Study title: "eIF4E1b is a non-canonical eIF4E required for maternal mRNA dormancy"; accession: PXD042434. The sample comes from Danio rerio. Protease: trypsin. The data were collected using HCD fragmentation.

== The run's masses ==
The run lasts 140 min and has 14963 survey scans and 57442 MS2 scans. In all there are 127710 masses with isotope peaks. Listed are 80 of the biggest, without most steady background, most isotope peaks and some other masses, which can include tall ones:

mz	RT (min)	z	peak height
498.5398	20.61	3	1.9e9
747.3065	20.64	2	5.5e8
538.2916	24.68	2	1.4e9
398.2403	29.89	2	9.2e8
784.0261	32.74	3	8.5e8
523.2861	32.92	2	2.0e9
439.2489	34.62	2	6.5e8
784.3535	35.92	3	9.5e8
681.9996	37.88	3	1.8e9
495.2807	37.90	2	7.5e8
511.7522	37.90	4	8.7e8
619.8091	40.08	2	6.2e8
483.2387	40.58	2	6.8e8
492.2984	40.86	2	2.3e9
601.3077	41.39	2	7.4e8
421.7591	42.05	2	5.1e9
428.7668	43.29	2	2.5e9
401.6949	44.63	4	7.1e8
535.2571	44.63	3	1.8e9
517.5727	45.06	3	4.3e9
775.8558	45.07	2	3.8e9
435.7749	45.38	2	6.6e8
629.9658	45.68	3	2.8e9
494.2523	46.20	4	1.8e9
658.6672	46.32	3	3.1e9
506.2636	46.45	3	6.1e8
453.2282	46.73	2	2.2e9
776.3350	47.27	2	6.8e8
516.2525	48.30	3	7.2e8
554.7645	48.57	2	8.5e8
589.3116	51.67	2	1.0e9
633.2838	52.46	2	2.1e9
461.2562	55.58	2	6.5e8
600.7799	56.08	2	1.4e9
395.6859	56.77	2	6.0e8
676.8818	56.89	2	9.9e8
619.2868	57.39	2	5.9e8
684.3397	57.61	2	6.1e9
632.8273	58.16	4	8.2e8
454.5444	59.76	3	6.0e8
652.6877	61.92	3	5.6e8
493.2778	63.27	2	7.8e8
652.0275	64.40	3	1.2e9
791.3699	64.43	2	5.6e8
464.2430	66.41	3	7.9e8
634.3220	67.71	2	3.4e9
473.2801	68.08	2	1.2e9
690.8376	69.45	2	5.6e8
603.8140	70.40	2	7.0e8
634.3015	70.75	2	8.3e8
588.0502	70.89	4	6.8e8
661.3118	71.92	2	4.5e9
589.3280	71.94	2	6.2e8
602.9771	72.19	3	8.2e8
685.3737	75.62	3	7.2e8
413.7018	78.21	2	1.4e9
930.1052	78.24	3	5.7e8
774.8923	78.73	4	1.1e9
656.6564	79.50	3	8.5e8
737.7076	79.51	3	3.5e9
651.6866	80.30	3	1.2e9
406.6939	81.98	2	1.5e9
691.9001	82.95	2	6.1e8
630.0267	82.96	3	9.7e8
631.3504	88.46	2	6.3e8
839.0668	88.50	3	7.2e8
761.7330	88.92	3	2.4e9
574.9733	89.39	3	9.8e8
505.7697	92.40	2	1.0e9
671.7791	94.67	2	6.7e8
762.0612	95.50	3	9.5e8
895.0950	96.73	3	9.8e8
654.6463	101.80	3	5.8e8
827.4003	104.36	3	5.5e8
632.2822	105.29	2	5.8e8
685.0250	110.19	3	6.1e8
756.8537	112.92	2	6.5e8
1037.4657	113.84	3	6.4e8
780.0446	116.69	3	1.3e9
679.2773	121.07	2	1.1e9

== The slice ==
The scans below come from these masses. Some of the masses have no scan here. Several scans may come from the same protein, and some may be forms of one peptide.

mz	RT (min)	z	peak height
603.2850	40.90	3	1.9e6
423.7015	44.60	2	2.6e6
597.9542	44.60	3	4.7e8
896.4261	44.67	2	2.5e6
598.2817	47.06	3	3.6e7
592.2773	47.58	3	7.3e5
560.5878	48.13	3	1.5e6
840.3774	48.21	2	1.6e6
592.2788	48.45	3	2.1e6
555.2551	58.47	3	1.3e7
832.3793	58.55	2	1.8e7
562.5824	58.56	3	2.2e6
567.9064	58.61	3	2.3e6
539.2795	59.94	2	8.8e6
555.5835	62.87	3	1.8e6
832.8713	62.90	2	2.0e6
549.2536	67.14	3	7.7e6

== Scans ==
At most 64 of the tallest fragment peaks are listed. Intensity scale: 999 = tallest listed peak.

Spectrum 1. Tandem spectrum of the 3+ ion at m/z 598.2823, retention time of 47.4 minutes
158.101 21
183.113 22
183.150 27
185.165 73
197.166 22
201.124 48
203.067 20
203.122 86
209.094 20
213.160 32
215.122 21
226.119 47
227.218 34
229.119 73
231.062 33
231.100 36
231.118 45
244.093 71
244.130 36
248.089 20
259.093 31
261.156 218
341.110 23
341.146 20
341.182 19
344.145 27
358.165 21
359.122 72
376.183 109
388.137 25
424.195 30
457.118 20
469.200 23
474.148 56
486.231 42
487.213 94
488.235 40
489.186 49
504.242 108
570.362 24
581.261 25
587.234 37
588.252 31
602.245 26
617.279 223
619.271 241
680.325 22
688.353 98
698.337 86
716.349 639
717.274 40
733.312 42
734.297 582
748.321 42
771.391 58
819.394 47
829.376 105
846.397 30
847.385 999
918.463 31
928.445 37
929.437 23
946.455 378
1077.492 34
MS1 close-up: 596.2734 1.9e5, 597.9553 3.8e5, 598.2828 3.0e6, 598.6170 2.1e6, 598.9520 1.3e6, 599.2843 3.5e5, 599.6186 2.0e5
Candidate sequences: {"KTEEEVMVLDDQN[Deamidated]NK": 0.98}
Labelled peaks:
158.101 21 n/a
183.113 22 n/a
183.150 27 n/a
185.165 73 internal-VL-CO
197.166 22 n/a
201.124 48 internal-EV-CO
203.067 20 internal-DD-CO
203.122 86 internal-VM-CO
209.094 20 n/a
213.160 32 internal-VL
215.122 21 n/a
226.119 47 n/a
227.218 34 n/a
229.119 73 internal-EV
231.062 33 internal-DD
231.100 36 internal-TE
231.118 45 internal-VM
244.093 71 internal-DQ
244.130 36 y2-NH3
248.089 20 n/a
259.093 31 internal-EE
261.156 218 y2
341.110 23 n/a
341.146 20 n/a
341.182 19 b3-H2O
344.145 27 internal-LDD
358.165 21 internal-EEV
359.122 72 internal-DDQ
376.183 109 y3
388.137 25 internal-EEE
424.195 30 b7²⁺
457.118 20 n/a
469.200 23 n/a
474.148 56 internal-DDQN[Deamidated]
486.231 42 y4-H2O
487.213 94 y4-NH3
488.235 40 b4
489.186 49 internal-TEEE
504.242 108 y4
570.362 24 n/a
581.261 25 n/a
587.234 37 n/a
588.252 31 n/a
602.245 26 y5-NH3
617.279 223 b5
619.271 241 y5
680.325 22 n/a
688.353 98 a6
698.337 86 b6-H2O
716.349 639 b6
717.274 40 y6-NH3
733.312 42 n/a
734.297 582 y6
748.321 42 n/a
771.391 58 n/a
819.394 47 a7
829.376 105 b7-H2O
846.397 30 n/a
847.385 999 b7
918.463 31 a8
928.445 37 b8-H2O
929.437 23 b8-NH3
946.455 378 b8
1077.492 34 y9

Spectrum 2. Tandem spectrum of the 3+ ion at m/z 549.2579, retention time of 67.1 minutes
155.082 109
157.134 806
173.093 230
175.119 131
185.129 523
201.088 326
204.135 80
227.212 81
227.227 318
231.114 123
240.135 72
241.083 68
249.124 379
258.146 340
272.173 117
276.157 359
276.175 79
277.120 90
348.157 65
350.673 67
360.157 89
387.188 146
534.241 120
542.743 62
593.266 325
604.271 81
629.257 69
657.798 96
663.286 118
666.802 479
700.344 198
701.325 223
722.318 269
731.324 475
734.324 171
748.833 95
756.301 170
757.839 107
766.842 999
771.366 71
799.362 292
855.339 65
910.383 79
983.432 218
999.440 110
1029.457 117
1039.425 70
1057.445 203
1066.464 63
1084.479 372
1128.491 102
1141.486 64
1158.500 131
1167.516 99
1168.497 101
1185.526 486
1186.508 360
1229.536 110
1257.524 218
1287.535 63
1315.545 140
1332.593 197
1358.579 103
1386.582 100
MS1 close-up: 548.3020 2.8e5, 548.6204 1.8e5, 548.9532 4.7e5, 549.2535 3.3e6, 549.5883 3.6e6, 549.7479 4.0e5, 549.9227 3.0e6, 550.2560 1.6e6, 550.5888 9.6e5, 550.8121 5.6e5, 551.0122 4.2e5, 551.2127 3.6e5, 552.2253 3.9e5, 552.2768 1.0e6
Candidate sequences: not identified

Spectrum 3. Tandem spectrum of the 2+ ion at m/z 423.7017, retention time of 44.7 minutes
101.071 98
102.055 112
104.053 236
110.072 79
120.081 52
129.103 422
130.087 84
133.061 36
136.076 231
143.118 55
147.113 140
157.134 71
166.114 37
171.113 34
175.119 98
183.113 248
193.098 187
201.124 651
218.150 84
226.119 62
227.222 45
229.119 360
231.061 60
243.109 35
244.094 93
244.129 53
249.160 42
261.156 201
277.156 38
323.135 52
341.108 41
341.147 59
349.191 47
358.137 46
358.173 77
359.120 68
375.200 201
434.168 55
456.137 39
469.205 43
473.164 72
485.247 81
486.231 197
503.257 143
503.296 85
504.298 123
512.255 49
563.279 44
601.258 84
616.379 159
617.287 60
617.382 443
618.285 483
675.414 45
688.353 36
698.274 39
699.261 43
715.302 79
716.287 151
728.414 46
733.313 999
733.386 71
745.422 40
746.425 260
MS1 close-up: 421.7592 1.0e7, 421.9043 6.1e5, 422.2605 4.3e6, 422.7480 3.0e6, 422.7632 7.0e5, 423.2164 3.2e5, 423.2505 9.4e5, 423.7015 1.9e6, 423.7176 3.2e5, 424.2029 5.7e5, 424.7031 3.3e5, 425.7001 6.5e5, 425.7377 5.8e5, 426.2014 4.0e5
Candidate sequences: {"LDDQNNK": 0.99}
Labelled peaks:
101.071 98 imm. Q
102.055 112 n/a
104.053 236 n/a
110.072 79 n/a
120.081 52 n/a
129.103 422 y1-H2O
130.087 84 y1-NH3
133.061 36 n/a
136.076 231 n/a
143.118 55 n/a
147.113 140 y1
157.134 71 n/a
166.114 37 n/a
171.113 34 n/a
175.119 98 n/a
183.113 248 n/a
193.098 187 n/a
201.124 651 a2
218.150 84 n/a
226.119 62 n/a
227.222 45 n/a
229.119 360 b2
231.061 60 internal-DD
243.109 35 internal-QN
244.094 93 internal-DQ
244.129 53 y2-NH3
249.160 42 n/a
261.156 201 y2
277.156 38 n/a
323.135 52 n/a
341.108 41 n/a
341.147 59 n/a
349.191 47 n/a
358.137 46 internal-DQN
358.173 77 y3-NH3
359.120 68 internal-DDQ
375.200 201 y3
434.168 55 n/a
456.137 39 n/a
469.205 43 n/a
473.164 72 internal-DDQN
485.247 81 y4-H2O
486.231 197 y4-NH3
503.257 143 y4
503.296 85 n/a
504.298 123 n/a
512.255 49 n/a
563.279 44 n/a
601.258 84 y5-NH3
616.379 159 n/a
617.287 60 n/a
617.382 443 n/a
618.285 483 y5
675.414 45 n/a
688.353 36 n/a
698.274 39 n/a
699.261 43 n/a
715.302 79 y6-H2O
716.287 151 y6-NH3
728.414 46 n/a
733.313 999 y6
733.386 71 n/a
745.422 40 n/a
746.425 260 n/a

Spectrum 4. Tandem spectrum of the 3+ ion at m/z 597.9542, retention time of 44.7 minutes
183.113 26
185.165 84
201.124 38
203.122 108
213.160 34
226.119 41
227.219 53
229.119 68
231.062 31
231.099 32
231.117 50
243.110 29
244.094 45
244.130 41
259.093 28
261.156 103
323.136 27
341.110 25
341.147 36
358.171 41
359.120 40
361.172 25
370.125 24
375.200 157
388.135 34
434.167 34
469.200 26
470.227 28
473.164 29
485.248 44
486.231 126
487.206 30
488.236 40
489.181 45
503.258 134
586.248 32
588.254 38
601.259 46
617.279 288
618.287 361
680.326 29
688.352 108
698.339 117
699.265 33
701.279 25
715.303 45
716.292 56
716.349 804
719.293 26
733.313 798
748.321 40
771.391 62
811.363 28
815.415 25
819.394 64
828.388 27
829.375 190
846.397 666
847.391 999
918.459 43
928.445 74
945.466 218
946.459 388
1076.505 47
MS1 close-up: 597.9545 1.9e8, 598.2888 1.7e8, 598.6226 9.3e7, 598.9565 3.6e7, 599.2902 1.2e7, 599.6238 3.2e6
Relative to scan 1, the neutral mass is about 0.98 Da lighter. Shared peaks include that scan's b4, b5, b6, b7, b8 and y2. Moved by the same mass: scan 1's y3 to 375.200, y4 to 503.258, y5 to 618.287, y6 to 733.313, y9 to 1076.505.
Candidate sequences: {"KTEEEVMVLDDQNNK": 0.99}
Labelled peaks:
183.113 26 n/a
185.165 84 internal-VL-CO
201.124 38 internal-EV-CO
203.122 108 internal-VM-CO
213.160 34 internal-VL
226.119 41 n/a
227.219 53 n/a
229.119 68 internal-EV
231.062 31 internal-DD
231.099 32 internal-TE
231.117 50 internal-VM
243.110 29 internal-QN
244.094 45 internal-DQ
244.130 41 y2-NH3
259.093 28 internal-EE
261.156 103 y2
323.136 27 n/a
341.110 25 n/a
341.147 36 n/a
358.171 41 y3-NH3
359.120 40 internal-DDQ
361.172 25 n/a
370.125 24 internal-EEE-H2O
375.200 157 y3
388.135 34 internal-EEE
434.167 34 n/a
469.200 26 n/a
470.227 28 b4-H2O
473.164 29 internal-DDQN
485.248 44 y4-H2O
486.231 126 y4-NH3
487.206 30 internal-EEEV
488.236 40 b4
489.181 45 internal-TEEE
503.258 134 y4
586.248 32 n/a
588.254 38 n/a
601.259 46 y5-NH3
617.279 288 b5
618.287 361 y5
680.326 29 n/a
688.352 108 a6
698.339 117 b6-H2O
699.265 33 n/a
701.279 25 n/a
715.303 45 y6-H2O
716.292 56 y6-NH3
716.349 804 b6
719.293 26 n/a
733.313 798 y6
748.321 40 n/a
771.391 62 n/a
811.363 28 n/a
815.415 25 n/a
819.394 64 a7
828.388 27 y7-H2O
829.375 190 b7-H2O
846.397 666 y7
847.391 999 b7
918.459 43 a8
928.445 74 b8-H2O
945.466 218 y8
946.459 388 b8
1076.505 47 y9

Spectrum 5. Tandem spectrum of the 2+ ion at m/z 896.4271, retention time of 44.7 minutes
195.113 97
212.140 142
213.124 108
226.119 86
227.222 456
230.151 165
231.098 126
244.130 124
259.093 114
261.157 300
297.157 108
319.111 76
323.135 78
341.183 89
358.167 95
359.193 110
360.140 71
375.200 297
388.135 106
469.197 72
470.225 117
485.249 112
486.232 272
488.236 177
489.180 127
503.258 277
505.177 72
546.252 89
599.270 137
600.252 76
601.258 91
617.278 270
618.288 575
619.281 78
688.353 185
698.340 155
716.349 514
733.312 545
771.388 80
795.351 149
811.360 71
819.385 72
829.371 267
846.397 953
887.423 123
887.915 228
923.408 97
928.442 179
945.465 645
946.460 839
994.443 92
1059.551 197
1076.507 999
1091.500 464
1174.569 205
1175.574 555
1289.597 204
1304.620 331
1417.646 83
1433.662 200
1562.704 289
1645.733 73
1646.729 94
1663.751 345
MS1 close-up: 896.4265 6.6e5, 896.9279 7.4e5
Same neutral mass as scan 4, in a different charge state and at about the same time. The peaks in common include that scan's y2, y3, y4, y5, y6, y7, y8 and y9.
Candidate sequences: {"KTEEEVMVLDDQNNK": 0.99}
Labelled peaks:
195.113 97 n/a
212.140 142 b2-H2O
213.124 108 b2-NH3
226.119 86 n/a
227.222 456 n/a
230.151 165 b2
231.098 126 internal-TE
244.130 124 y2-NH3
259.093 114 internal-EE
261.157 300 y2
297.157 108 n/a
319.111 76 n/a
323.135 78 n/a
341.183 89 b3-H2O
358.167 95 n/a
359.193 110 b3
360.140 71 internal-TEE
375.200 297 y3
388.135 106 internal-EEE
469.197 72 n/a
470.225 117 b4-H2O
485.249 112 y4-H2O
486.232 272 y4-NH3
488.236 177 b4
489.180 127 internal-TEEE
503.258 277 y4
505.177 72 n/a
546.252 89 n/a
599.270 137 b5-H2O
600.252 76 b5-NH3
601.258 91 y5-NH3
617.278 270 b5
618.288 575 y5
619.281 78 n/a
688.353 185 a6
698.340 155 b6-H2O
716.349 514 b6
733.312 545 y6
771.388 80 n/a
795.351 149 n/a
811.360 71 n/a
819.385 72 n/a
829.371 267 b7-H2O
846.397 953 y7
887.423 123 parent-H2O²⁺
887.915 228 parent-NH3²⁺
923.408 97 n/a
928.442 179 b8-H2O
945.465 645 y8
946.460 839 b8
994.443 92 n/a
1059.551 197 b9
1076.507 999 y9
1091.500 464 n/a
1174.569 205 b10
1175.574 555 y10
1289.597 204 b11
1304.620 331 y11
1417.646 83 b12
1433.662 200 y12
1562.704 289 y13
1645.733 73 b14
1646.729 94 y14-NH3
1663.751 345 y14

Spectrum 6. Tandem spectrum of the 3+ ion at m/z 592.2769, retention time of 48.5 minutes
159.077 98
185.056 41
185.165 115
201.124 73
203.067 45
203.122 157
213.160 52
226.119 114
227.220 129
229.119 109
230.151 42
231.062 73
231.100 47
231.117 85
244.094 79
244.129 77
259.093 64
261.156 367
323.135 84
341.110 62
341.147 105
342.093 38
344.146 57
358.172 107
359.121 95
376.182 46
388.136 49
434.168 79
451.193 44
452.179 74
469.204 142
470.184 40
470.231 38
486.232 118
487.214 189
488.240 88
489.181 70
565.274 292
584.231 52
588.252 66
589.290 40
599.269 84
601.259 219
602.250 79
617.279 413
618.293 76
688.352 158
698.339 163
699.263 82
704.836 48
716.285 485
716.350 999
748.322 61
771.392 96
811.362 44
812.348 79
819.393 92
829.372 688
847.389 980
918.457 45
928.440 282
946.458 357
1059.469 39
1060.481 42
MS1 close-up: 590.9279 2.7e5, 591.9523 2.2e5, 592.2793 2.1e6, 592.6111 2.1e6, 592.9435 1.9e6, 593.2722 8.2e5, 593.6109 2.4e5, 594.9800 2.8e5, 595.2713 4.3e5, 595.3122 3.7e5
Relative to scan 5, the neutral mass is about 17.03 Da lighter. Recurring here: that scan's b2, b4, b5, b6, b8 and y2. Shifted by that mass: that scan's y3 to 358.172, y4 to 486.232, y5 to 601.259, y6 to 716.285, y7 to 829.372.
Candidate sequences: {"KTEEEVMVLDDQN[Ammonia-loss]NK": 0.55, "KTEEEVMVLDDQNN[Ammonia-loss]K": 0.15}
Same sequence; the site is what is uncertain.
Labelled peaks, taking the likeliest candidate:
159.077 98 n/a
185.056 41 n/a
185.165 115 internal-VL-CO
201.124 73 internal-EV-CO
203.067 45 internal-DD-CO
203.122 157 internal-VM-CO
213.160 52 internal-VL
226.119 114 n/a
227.220 129 n/a
229.119 109 internal-EV
230.151 42 b2
231.062 73 internal-DD
231.100 47 internal-TE
231.117 85 internal-VM
244.094 79 internal-DQ
244.129 77 y2-NH3
259.093 64 internal-EE
261.156 367 y2
323.135 84 n/a
341.110 62 internal-DQN[Ammonia-loss]
341.147 105 y3-NH3
342.093 38 n/a
344.146 57 internal-LDD
358.172 107 y3
359.121 95 internal-DDQ
376.182 46 n/a
388.136 49 internal-EEE
434.168 79 n/a
451.193 44 n/a
452.179 74 n/a
469.204 142 y4-NH3
470.184 40 n/a
470.231 38 n/a
486.232 118 y4
487.214 189 n/a
488.240 88 b4
489.181 70 internal-TEEE
565.274 292 n/a
584.231 52 y5-NH3
588.252 66 n/a
589.290 40 n/a
599.269 84 b5-H2O
601.259 219 y5
602.250 79 n/a
617.279 413 b5
618.293 76 n/a
688.352 158 a6
698.339 163 b6-H2O
699.263 82 y6-NH3
704.836 48 n/a
716.285 485 y6
716.350 999 b6
748.322 61 n/a
771.392 96 n/a
811.362 44 y7-H2O
812.348 79 y7-NH3
819.393 92 a7
829.372 688 y7
847.389 980 b7
918.457 45 a8
928.440 282 y8
946.458 357 b8
1059.469 39 n/a
1060.481 42 n/a

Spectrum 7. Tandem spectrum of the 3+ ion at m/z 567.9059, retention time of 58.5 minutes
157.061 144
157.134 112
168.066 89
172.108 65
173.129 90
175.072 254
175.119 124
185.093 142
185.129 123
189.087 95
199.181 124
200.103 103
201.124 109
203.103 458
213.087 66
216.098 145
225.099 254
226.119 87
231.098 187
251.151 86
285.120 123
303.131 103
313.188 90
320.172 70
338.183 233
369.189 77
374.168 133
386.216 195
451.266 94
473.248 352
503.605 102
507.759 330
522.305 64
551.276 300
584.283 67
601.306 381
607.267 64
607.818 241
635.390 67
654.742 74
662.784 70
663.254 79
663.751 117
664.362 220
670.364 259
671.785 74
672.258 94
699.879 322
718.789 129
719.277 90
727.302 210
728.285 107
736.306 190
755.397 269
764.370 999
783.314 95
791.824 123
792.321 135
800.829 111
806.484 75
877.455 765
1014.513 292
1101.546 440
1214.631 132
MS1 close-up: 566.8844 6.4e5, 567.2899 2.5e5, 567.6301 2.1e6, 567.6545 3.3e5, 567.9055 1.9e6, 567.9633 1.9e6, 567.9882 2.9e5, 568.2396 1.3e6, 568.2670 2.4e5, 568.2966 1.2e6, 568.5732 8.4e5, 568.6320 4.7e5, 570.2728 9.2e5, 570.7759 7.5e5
Candidate sequences: unknown

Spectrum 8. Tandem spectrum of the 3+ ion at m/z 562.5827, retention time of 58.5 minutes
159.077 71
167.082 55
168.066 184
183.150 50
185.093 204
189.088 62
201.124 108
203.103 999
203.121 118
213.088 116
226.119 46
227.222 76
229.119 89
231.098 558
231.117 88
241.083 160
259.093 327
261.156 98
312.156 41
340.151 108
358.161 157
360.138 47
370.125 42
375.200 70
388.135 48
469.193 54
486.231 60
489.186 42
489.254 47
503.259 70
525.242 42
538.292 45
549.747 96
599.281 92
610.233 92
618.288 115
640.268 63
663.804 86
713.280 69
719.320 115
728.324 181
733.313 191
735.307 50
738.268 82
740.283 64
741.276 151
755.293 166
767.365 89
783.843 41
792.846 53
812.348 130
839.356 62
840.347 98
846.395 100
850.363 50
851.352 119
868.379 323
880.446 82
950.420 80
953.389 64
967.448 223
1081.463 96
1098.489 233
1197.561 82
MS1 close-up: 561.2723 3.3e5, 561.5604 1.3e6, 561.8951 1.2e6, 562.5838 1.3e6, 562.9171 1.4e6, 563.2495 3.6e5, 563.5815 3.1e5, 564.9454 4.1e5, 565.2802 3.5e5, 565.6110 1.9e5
Compared with scan 5, this peptide measures about 106.11 Da lighter. Recurring here: that scan's y2, y3, y4 and y5.
Candidate sequences: {"TEEEVMVLDDQNNK plus a sodium ion in place of a proton (+21.982 Da), site not determined": 0.90}
Labelled peaks:
159.077 71 n/a
167.082 55 n/a
168.066 184 n/a
183.150 50 n/a
185.093 204 n/a
189.088 62 n/a
201.124 108 internal-EV-CO
203.103 999 a2
203.121 118 internal-VM-CO
213.088 116 b2-H2O
226.119 46 n/a
227.222 76 n/a
229.119 89 internal-EV
231.098 558 b2
231.117 88 internal-VM
241.083 160 internal-EE-H2O
259.093 327 internal-EE
261.156 98 y2
312.156 41 n/a
340.151 108 internal-EEV-H2O
358.161 157 internal-EEV
360.138 47 b3
370.125 42 internal-EEE-H2O
375.200 70 y3
388.135 48 internal-EEE
469.193 54 n/a
486.231 60 y4-NH3
489.186 42 b4
489.254 47 n/a
503.259 70 y4
525.242 42 n/a
538.292 45 n/a
549.747 96 y9²⁺
599.281 92 y10²⁺
610.233 92 n/a
618.288 115 y5
640.268 63 n/a
663.804 86 y11²⁺
713.280 69 n/a
719.320 115 y12-H2O²⁺
728.324 181 y12²⁺
733.313 191 n/a
735.307 50 n/a
738.268 82 y6-NH3
740.283 64 n/a
741.276 151 n/a
755.293 166 y6
767.365 89 n/a
783.843 41 y13-H2O²⁺
792.846 53 y13²⁺
812.348 130 n/a
839.356 62 n/a
840.347 98 n/a
846.395 100 n/a
850.363 50 y7-H2O
851.352 119 y7-NH3
868.379 323 y7
880.446 82 n/a
950.420 80 y8-NH3
953.389 64 n/a
967.448 223 y8
1081.463 96 y9-NH3
1098.489 233 y9
1197.561 82 y10

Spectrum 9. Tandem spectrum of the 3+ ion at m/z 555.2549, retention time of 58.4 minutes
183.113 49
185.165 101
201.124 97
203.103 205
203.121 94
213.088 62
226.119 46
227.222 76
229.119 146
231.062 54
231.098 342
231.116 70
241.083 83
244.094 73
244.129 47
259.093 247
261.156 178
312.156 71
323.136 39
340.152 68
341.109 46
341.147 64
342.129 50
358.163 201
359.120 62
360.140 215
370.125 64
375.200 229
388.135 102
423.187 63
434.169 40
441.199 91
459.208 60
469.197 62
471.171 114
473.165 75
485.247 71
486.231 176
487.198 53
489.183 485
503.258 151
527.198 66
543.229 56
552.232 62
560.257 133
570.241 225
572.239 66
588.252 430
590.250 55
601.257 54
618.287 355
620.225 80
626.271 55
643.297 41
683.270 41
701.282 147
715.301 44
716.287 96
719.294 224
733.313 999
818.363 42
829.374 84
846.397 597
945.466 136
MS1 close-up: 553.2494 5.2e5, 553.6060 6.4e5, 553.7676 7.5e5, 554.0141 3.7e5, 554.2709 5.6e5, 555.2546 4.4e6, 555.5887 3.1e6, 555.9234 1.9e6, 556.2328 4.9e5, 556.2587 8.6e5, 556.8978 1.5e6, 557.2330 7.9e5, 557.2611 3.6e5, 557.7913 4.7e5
Compared with scan 8, this peptide measures about 21.98 Da lighter. Recurring here: scan 8's b2, b3, b4, y2, y3, y4 and y5. Shifted by that mass: scan 8's y6 to 733.313, y7 to 846.397, y8 to 945.466.
Candidate sequences: {"TEEEVMVLDDQNNK": 0.99}
Labelled peaks:
183.113 49 n/a
185.165 101 n/a
201.124 97 internal-EV-CO
203.103 205 a2
203.121 94 internal-VM-CO
213.088 62 b2-H2O
226.119 46 n/a
227.222 76 n/a
229.119 146 internal-EV
231.062 54 internal-DD
231.098 342 b2
231.116 70 internal-VM
241.083 83 internal-EE-H2O
244.094 73 internal-DQ
244.129 47 y2-NH3
259.093 247 internal-EE
261.156 178 y2
312.156 71 n/a
323.136 39 n/a
340.152 68 internal-EEV-H2O
341.109 46 n/a
341.147 64 n/a
342.129 50 b3-H2O
358.163 201 internal-EEV
359.120 62 internal-DDQ
360.140 215 b3
370.125 64 internal-EEE-H2O
375.200 229 y3
388.135 102 internal-EEE
423.187 63 n/a
434.169 40 n/a
441.199 91 n/a
459.208 60 n/a
469.197 62 n/a
471.171 114 b4-H2O
473.165 75 internal-DDQN
485.247 71 y4-H2O
486.231 176 y4-NH3
487.198 53 n/a
489.183 485 b4
503.258 151 y4
527.198 66 n/a
543.229 56 n/a
552.232 62 n/a
560.257 133 a5
570.241 225 b5-H2O
572.239 66 n/a
588.252 430 b5
590.250 55 n/a
601.257 54 y5-NH3
618.287 355 y5
620.225 80 n/a
626.271 55 n/a
643.297 41 n/a
683.270 41 n/a
701.282 147 b6-H2O
715.301 44 y6-H2O
716.287 96 y6-NH3
719.294 224 b6
733.313 999 y6
818.363 42 b7
829.374 84 y7-NH3
846.397 597 y7
945.466 136 y8

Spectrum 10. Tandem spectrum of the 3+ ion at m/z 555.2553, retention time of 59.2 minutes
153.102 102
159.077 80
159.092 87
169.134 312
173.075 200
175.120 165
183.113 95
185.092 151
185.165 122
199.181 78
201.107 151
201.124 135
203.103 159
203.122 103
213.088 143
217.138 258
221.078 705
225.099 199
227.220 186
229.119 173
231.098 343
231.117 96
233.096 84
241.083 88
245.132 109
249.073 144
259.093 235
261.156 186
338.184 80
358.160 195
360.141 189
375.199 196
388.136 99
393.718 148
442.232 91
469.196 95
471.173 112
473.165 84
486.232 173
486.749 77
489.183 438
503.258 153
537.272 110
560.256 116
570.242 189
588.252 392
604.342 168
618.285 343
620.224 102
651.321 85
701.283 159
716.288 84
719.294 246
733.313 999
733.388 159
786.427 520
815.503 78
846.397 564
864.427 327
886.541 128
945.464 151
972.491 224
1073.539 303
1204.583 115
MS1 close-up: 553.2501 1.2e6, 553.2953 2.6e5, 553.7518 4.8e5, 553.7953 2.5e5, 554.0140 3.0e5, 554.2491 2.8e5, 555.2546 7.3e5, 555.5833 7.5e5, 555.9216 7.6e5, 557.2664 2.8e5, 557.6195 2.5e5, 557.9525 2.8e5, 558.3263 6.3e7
The same precursor as scan 9. Recurring here: scan 9's b6, y2, y3, y4, y5, y6, y7 and y8.
Candidate sequences: {"TEEEVMVLDDQNNK": 0.99}
Labelled peaks:
153.102 102 n/a
159.077 80 n/a
159.092 87 n/a
169.134 312 n/a
173.075 200 n/a
175.120 165 n/a
183.113 95 n/a
185.092 151 n/a
185.165 122 n/a
199.181 78 n/a
201.107 151 n/a
201.124 135 internal-EV-CO
203.103 159 a2
203.122 103 internal-VM-CO
213.088 143 b2-H2O
217.138 258 n/a
221.078 705 n/a
225.099 199 n/a
227.220 186 n/a
229.119 173 internal-EV
231.098 343 b2
231.117 96 internal-VM
233.096 84 n/a
241.083 88 internal-EE-H2O
245.132 109 n/a
249.073 144 n/a
259.093 235 internal-EE
261.156 186 y2
338.184 80 n/a
358.160 195 internal-EEV
360.141 189 b3
375.199 196 y3
388.136 99 internal-EEE
393.718 148 n/a
442.232 91 n/a
469.196 95 n/a
471.173 112 b4-H2O
473.165 84 internal-DDQN
486.232 173 y4-NH3
486.749 77 n/a
489.183 438 b4
503.258 153 y4
537.272 110 n/a
560.256 116 a5
570.242 189 b5-H2O
588.252 392 b5
604.342 168 n/a
618.285 343 y5
620.224 102 n/a
651.321 85 n/a
701.283 159 b6-H2O
716.288 84 y6-NH3
719.294 246 b6
733.313 999 y6
733.388 159 n/a
786.427 520 n/a
815.503 78 n/a
846.397 564 y7
864.427 327 n/a
886.541 128 n/a
945.464 151 y8
972.491 224 n/a
1073.539 303 n/a
1204.583 115 n/a

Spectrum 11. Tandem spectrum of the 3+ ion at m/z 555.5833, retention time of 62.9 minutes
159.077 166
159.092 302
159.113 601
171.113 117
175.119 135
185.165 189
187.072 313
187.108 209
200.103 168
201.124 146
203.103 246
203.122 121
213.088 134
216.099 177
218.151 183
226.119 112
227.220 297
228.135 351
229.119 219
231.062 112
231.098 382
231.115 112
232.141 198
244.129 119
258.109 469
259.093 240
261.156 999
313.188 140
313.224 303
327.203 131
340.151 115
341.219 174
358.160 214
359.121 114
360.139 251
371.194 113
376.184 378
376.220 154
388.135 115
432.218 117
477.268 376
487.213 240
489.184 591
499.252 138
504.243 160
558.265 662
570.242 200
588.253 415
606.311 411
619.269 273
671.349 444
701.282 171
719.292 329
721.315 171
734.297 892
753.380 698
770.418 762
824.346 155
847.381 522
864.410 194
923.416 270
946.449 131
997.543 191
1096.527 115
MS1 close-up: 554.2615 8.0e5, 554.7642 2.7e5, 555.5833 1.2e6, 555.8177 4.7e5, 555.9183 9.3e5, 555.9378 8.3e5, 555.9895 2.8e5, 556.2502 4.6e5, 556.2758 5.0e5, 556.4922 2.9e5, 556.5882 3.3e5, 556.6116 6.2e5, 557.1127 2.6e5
Compared with scan 10, this peptide measures about 0.98 Da heavier. The peaks in common include that scan's b2, b3, b4, b5, b6 and y2. Moved by the same mass: that scan's y3 to 376.184, y4 to 504.243, y5 to 619.269, y6 to 734.297, y7 to 847.381.
Candidate sequences: {"TEEEVMVLDDQN[Deamidated]NK": 0.95}
Labelled peaks:
159.077 166 n/a
159.092 302 n/a
159.113 601 n/a
171.113 117 n/a
175.119 135 n/a
185.165 189 n/a
187.072 313 n/a
187.108 209 n/a
200.103 168 n/a
201.124 146 n/a
203.103 246 a2
203.122 121 n/a
213.088 134 b2-H2O
216.099 177 n/a
218.151 183 n/a
226.119 112 n/a
227.220 297 n/a
228.135 351 n/a
229.119 219 n/a
231.062 112 n/a
231.098 382 b2
231.115 112 n/a
232.141 198 n/a
244.129 119 y2-NH3
258.109 469 n/a
259.093 240 n/a
261.156 999 y2
313.188 140 n/a
313.224 303 n/a
327.203 131 n/a
340.151 115 internal-EEV-H2O
341.219 174 n/a
358.160 214 internal-EEV
359.121 114 internal-DDQ
360.139 251 b3
371.194 113 n/a
376.184 378 y3
376.220 154 n/a
388.135 115 internal-EEE
432.218 117 n/a
477.268 376 n/a
487.213 240 y4-NH3
489.184 591 b4
499.252 138 n/a
504.243 160 y4
558.265 662 n/a
570.242 200 b5-H2O
588.253 415 b5
606.311 411 n/a
619.269 273 y5
671.349 444 n/a
701.282 171 b6-H2O
719.292 329 b6
721.315 171 n/a
734.297 892 y6
753.380 698 n/a
770.418 762 n/a
824.346 155 n/a
847.381 522 y7
864.410 194 n/a
923.416 270 n/a
946.449 131 y8
997.543 191 n/a
1096.527 115 n/a

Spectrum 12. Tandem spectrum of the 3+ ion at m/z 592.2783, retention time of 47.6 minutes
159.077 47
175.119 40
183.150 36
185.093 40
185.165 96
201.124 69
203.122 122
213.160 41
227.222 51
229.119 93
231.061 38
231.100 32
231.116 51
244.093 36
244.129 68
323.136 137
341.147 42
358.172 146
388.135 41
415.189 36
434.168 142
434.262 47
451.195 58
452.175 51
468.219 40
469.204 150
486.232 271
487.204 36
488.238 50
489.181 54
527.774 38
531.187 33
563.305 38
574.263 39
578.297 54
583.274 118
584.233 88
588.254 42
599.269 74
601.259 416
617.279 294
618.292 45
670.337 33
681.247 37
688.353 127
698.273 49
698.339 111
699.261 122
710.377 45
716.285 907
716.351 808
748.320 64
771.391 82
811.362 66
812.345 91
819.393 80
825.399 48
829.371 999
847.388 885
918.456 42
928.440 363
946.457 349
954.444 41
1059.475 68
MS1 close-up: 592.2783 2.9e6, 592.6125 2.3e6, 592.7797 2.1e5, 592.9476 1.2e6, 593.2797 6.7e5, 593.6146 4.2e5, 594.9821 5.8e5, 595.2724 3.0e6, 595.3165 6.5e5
Candidate sequences: {"KTEEEVMVLDDQNN[Ammonia-loss]K": 0.50, "KTEEEVMVLDDQN[Ammonia-loss]NK": 0.25}
Same sequence; the site is what is uncertain.
Labelled peaks, taking the likeliest candidate:
159.077 47 n/a
175.119 40 n/a
183.150 36 n/a
185.093 40 n/a
185.165 96 internal-VL-CO
201.124 69 internal-EV-CO
203.122 122 internal-VM-CO
213.160 41 internal-VL
227.222 51 n/a
229.119 93 internal-EV
231.061 38 internal-DD
231.100 32 internal-TE
231.116 51 internal-VM
244.093 36 internal-DQ
244.129 68 y2
323.136 137 n/a
341.147 42 y3-NH3
358.172 146 y3
388.135 41 internal-EEE
415.189 36 y7²⁺
434.168 142 n/a
434.262 47 n/a
451.195 58 n/a
452.175 51 n/a
468.219 40 y4-H2O
469.204 150 y4-NH3
486.232 271 y4
487.204 36 internal-EEEV
488.238 50 b4
489.181 54 internal-TEEE
527.774 38 n/a
531.187 33 n/a
563.305 38 n/a
574.263 39 n/a
578.297 54 n/a
583.274 118 n/a
584.233 88 y5-NH3
588.254 42 n/a
599.269 74 b5-H2O
601.259 416 y5
617.279 294 b5
618.292 45 n/a
670.337 33 n/a
681.247 37 n/a
688.353 127 a6
698.273 49 y6-H2O
698.339 111 b6-H2O
699.261 122 y6-NH3
710.377 45 n/a
716.285 907 y6
716.351 808 b6
748.320 64 n/a
771.391 82 n/a
811.362 66 y7-H2O
812.345 91 y7-NH3
819.393 80 a7
825.399 48 n/a
829.371 999 y7
847.388 885 b7
918.456 42 a8
928.440 363 y8
946.457 349 b8
954.444 41 n/a
1059.475 68 y9

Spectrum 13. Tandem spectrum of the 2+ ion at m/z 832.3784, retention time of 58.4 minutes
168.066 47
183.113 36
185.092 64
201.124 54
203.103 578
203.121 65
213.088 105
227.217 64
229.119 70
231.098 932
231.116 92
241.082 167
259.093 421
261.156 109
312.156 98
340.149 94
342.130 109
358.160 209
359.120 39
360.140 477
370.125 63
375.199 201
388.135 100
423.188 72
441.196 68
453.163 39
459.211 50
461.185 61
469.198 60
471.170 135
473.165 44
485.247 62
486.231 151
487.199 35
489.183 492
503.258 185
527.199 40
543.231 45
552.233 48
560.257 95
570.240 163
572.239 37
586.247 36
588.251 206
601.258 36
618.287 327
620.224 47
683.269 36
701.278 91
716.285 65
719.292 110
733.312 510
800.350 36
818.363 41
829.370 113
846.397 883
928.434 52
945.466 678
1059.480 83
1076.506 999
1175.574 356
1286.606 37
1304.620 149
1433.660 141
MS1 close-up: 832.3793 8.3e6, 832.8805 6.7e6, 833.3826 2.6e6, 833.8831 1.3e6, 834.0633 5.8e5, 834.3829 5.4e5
Same neutral mass as scan 9, at another charge and at about the same time. Recurring here: scan 9's b7, y2, y3, y4, y5, y6, y7 and y8.
Candidate sequences: {"TEEEVMVLDDQNNK": 0.99}
Labelled peaks:
168.066 47 n/a
183.113 36 n/a
185.092 64 n/a
201.124 54 internal-EV-CO
203.103 578 a2
203.121 65 internal-VM-CO
213.088 105 b2-H2O
227.217 64 n/a
229.119 70 internal-EV
231.098 932 b2
231.116 92 internal-VM
241.082 167 internal-EE-H2O
259.093 421 internal-EE
261.156 109 y2
312.156 98 n/a
340.149 94 internal-EEV-H2O
342.130 109 b3-H2O
358.160 209 internal-EEV
359.120 39 internal-DDQ
360.140 477 b3
370.125 63 internal-EEE-H2O
375.199 201 y3
388.135 100 internal-EEE
423.188 72 n/a
441.196 68 n/a
453.163 39 n/a
459.211 50 n/a
461.185 61 n/a
469.198 60 n/a
471.170 135 b4-H2O
473.165 44 internal-DDQN
485.247 62 y4-H2O
486.231 151 y4-NH3
487.199 35 n/a
489.183 492 b4
503.258 185 y4
527.199 40 n/a
543.231 45 n/a
552.233 48 n/a
560.257 95 a5
570.240 163 b5-H2O
572.239 37 n/a
586.247 36 n/a
588.251 206 b5
601.258 36 y5-NH3
618.287 327 y5
620.224 47 n/a
683.269 36 n/a
701.278 91 b6-H2O
716.285 65 y6-NH3
719.292 110 b6
733.312 510 y6
800.350 36 b7-H2O
818.363 41 b7
829.370 113 y7-NH3
846.397 883 y7
928.434 52 y8-NH3
945.466 678 y8
1059.480 83 y9-NH3
1076.506 999 y9
1175.574 356 y10
1286.606 37 y11-H2O
1304.620 149 y11
1433.660 141 y12

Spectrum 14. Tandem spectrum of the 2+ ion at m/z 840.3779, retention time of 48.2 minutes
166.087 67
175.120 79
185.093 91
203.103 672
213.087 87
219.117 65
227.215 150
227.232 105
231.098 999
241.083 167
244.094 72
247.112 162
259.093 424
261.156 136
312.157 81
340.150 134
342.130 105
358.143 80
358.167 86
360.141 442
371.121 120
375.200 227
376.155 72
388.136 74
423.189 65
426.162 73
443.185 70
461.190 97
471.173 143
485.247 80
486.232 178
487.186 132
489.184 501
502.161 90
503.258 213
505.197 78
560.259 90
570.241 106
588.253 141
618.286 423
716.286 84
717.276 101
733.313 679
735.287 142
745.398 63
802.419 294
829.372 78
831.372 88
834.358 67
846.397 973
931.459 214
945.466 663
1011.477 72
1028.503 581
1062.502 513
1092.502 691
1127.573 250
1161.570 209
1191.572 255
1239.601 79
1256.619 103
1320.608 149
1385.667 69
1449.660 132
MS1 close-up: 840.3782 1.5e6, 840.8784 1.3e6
Compared with scan 10, this peptide measures about 16.00 Da heavier. The peaks in common include scan 10's b5, y2, y3, y4, y5, y6, y7 and y8. Moved by the same mass: that scan's b6 to 735.287.
Candidate sequences: {"TEEEVM[Oxidation]VLDDQNNK": 0.99}
Labelled peaks:
166.087 67 n/a
175.120 79 n/a
185.093 91 n/a
203.103 672 a2
213.087 87 b2-H2O
219.117 65 internal-VM[Oxidation]-CO
227.215 150 n/a
227.232 105 n/a
231.098 999 b2
241.083 167 internal-EE-H2O
244.094 72 internal-DQ
247.112 162 internal-VM[Oxidation]
259.093 424 internal-EE
261.156 136 y2
312.157 81 n/a
340.150 134 n/a
342.130 105 b3-H2O
358.143 80 internal-EVM[Oxidation]-H2O
358.167 86 n/a
360.141 442 b3
371.121 120 n/a
375.200 227 y3
376.155 72 internal-EVM[Oxidation]
388.136 74 internal-EEE
423.189 65 n/a
426.162 73 n/a
443.185 70 n/a
461.190 97 a4
471.173 143 b4-H2O
485.247 80 y4-H2O
486.232 178 y4-NH3
487.186 132 n/a
489.184 501 b4
502.161 90 n/a
503.258 213 y4
505.197 78 internal-EEVM[Oxidation]
560.259 90 a5
570.241 106 b5-H2O
588.253 141 b5
618.286 423 y5
716.286 84 y6-NH3
717.276 101 b6-H2O
733.313 679 y6
735.287 142 b6
745.398 63 n/a
802.419 294 n/a
829.372 78 y7-NH3
831.372 88 parent-H2O²⁺
834.358 67 b7
846.397 973 y7
931.459 214 n/a
945.466 663 y8
1011.477 72 n/a
1028.503 581 y9-CH4SO
1062.502 513 n/a
1092.502 691 y9
1127.573 250 y10-CH4SO
1161.570 209 n/a
1191.572 255 y10
1239.601 79 n/a
1256.619 103 y11-CH4SO
1320.608 149 y11
1385.667 69 n/a
1449.660 132 y12

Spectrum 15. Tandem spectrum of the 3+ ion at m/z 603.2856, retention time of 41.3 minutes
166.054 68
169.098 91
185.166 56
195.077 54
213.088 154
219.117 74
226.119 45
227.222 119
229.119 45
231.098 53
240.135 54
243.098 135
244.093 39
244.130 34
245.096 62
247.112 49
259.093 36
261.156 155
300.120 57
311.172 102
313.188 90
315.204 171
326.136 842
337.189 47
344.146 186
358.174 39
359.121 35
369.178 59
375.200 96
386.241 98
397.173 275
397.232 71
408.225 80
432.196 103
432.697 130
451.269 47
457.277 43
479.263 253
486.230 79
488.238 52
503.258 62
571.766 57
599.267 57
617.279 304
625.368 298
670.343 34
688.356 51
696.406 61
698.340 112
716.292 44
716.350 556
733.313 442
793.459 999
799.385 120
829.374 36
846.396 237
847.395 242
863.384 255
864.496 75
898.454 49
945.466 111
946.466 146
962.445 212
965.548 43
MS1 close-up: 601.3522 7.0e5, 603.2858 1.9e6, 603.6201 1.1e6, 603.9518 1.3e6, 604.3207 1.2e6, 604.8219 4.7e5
Against scan 4, the neutral mass is about 15.99 Da heavier. Shared peaks include that scan's b5, b6, y2, y3, y4, y6, y7 and y8. Moved by the same mass: scan 4's b7 to 863.384, b8 to 962.445.
Candidate sequences: {"KTEEEVM[Oxidation]VLDDQNNK": 0.99}
Labelled peaks:
166.054 68 n/a
169.098 91 n/a
185.166 56 n/a
195.077 54 n/a
213.088 154 n/a
219.117 74 n/a
226.119 45 n/a
227.222 119 n/a
229.119 45 n/a
231.098 53 n/a
240.135 54 n/a
243.098 135 n/a
244.093 39 n/a
244.130 34 y2-NH3
245.096 62 n/a
247.112 49 n/a
259.093 36 n/a
261.156 155 y2
300.120 57 n/a
311.172 102 n/a
313.188 90 n/a
315.204 171 n/a
326.136 842 n/a
337.189 47 n/a
344.146 186 internal-LDD
358.174 39 y3-NH3
359.121 35 internal-DDQ
369.178 59 n/a
375.200 96 y3
386.241 98 n/a
397.173 275 n/a
397.232 71 n/a
408.225 80 n/a
432.196 103 b7²⁺
432.697 130 n/a
451.269 47 n/a
457.277 43 n/a
479.263 253 n/a
486.230 79 y4-NH3
488.238 52 b4
503.258 62 y4
571.766 57 n/a
599.267 57 b5-H2O
617.279 304 b5
625.368 298 n/a
670.343 34 n/a
688.356 51 a6
696.406 61 n/a
698.340 112 b6-H2O
716.292 44 y6-NH3
716.350 556 b6
733.313 442 y6
793.459 999 n/a
799.385 120 b7-CH4SO
829.374 36 y7-NH3
846.396 237 y7
847.395 242 y7 isotope
863.384 255 b7
864.496 75 n/a
898.454 49 b8-CH4SO
945.466 111 y8
946.466 146 n/a
962.445 212 b8
965.548 43 n/a

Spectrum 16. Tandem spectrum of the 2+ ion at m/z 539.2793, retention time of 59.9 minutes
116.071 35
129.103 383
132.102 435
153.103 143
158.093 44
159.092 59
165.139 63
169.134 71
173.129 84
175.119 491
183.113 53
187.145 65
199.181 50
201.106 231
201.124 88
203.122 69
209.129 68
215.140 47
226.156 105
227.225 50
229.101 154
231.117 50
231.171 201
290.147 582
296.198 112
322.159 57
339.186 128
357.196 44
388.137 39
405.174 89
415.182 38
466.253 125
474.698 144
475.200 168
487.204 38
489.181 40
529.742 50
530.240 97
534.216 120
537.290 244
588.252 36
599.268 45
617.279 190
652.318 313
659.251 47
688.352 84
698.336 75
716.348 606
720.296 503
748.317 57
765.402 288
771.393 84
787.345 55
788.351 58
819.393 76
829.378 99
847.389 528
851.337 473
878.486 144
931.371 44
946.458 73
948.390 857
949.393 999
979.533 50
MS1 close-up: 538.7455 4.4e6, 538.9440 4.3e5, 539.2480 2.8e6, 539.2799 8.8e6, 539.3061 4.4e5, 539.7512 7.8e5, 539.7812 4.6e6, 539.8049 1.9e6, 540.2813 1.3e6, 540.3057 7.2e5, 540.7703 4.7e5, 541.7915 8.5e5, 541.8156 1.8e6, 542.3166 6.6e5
Against scan 5, the neutral mass is about 714.30 Da lighter. Recurring here: scan 5's b5, b6 and b8. Moved by the same mass: scan 5's y7 to 132.102 (y1 here), y8 to 231.171 (y2 here).
Candidate sequences: {"KTEEEVMVL": 0.98}
Labelled peaks:
116.071 35 n/a
129.103 383 n/a
132.102 435 y1
153.103 143 n/a
158.093 44 n/a
159.092 59 n/a
165.139 63 n/a
169.134 71 n/a
173.129 84 n/a
175.119 491 n/a
183.113 53 n/a
187.145 65 n/a
199.181 50 n/a
201.106 231 n/a
201.124 88 n/a
203.122 69 n/a
209.129 68 n/a
215.140 47 n/a
226.156 105 n/a
227.225 50 n/a
229.101 154 n/a
231.117 50 n/a
231.171 201 y2
290.147 582 n/a
296.198 112 n/a
322.159 57 n/a
339.186 128 n/a
357.196 44 n/a
388.137 39 internal-EEE
405.174 89 n/a
415.182 38 n/a
466.253 125 n/a
474.698 144 n/a
475.200 168 n/a
487.204 38 internal-EEEV
489.181 40 internal-TEEE
529.742 50 n/a
530.240 97 n/a
534.216 120 n/a
537.290 244 n/a
588.252 36 n/a
599.268 45 b5-H2O
617.279 190 b5
652.318 313 n/a
659.251 47 n/a
688.352 84 a6
698.336 75 b6-H2O
716.348 606 b6
720.296 503 n/a
748.317 57 n/a
765.402 288 n/a
771.393 84 n/a
787.345 55 n/a
788.351 58 n/a
819.393 76 a7
829.378 99 b7-H2O
847.389 528 b7
851.337 473 n/a
878.486 144 n/a
931.371 44 n/a
946.458 73 b8
948.390 857 n/a
949.393 999 n/a
979.533 50 n/a

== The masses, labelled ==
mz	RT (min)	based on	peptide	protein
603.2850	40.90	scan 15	KTEEEVM[Oxidation]VLDDQNNK	myh9b
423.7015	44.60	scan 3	LDDQNNK	myh9b
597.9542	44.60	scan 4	KTEEEVMVLDDQNNK	myh9b
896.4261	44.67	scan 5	KTEEEVMVLDDQNNK	myh9b
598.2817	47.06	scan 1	KTEEEVMVLDDQN[Deamidated]NK	myh9b
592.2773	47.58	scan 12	KTEEEVMVLDDQNN[Ammonia-loss]K (only a guess)	myh9b, if the peptide is right
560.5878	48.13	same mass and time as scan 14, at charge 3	TEEEVM[Oxidation]VLDDQNNK	myh9b
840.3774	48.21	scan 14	TEEEVM[Oxidation]VLDDQNNK	myh9b
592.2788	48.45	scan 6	KTEEEVMVLDDQN[Ammonia-loss]NK (uncertain)	myh9b, if the peptide is right
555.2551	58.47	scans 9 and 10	TEEEVMVLDDQNNK	myh9b
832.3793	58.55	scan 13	TEEEVMVLDDQNNK	myh9b
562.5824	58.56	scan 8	TEEEVMVLDDQNNK and a sodium ion in place of a proton (+21.982 Da), position not fixed by the fragments	myh9b
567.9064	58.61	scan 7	unlabelled	-
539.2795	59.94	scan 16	KTEEEVMVL	myh9b
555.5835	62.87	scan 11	TEEEVMVLDDQN[Deamidated]NK	myh9b
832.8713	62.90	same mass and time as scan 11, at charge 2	TEEEVMVLDDQN[Deamidated]NK	myh9b
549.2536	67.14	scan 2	unlabelled	-

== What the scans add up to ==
- Scans 1, 3, 4, 5, 8, 9, 10, 11, 13, 14, 15 and 16: 4 peptides of Myosin-9 isoform X1 (myh9b, A0AC58J082). These scans cover residues 978-992 of its 1960 residues. Scans 6 and 12 may belong here too.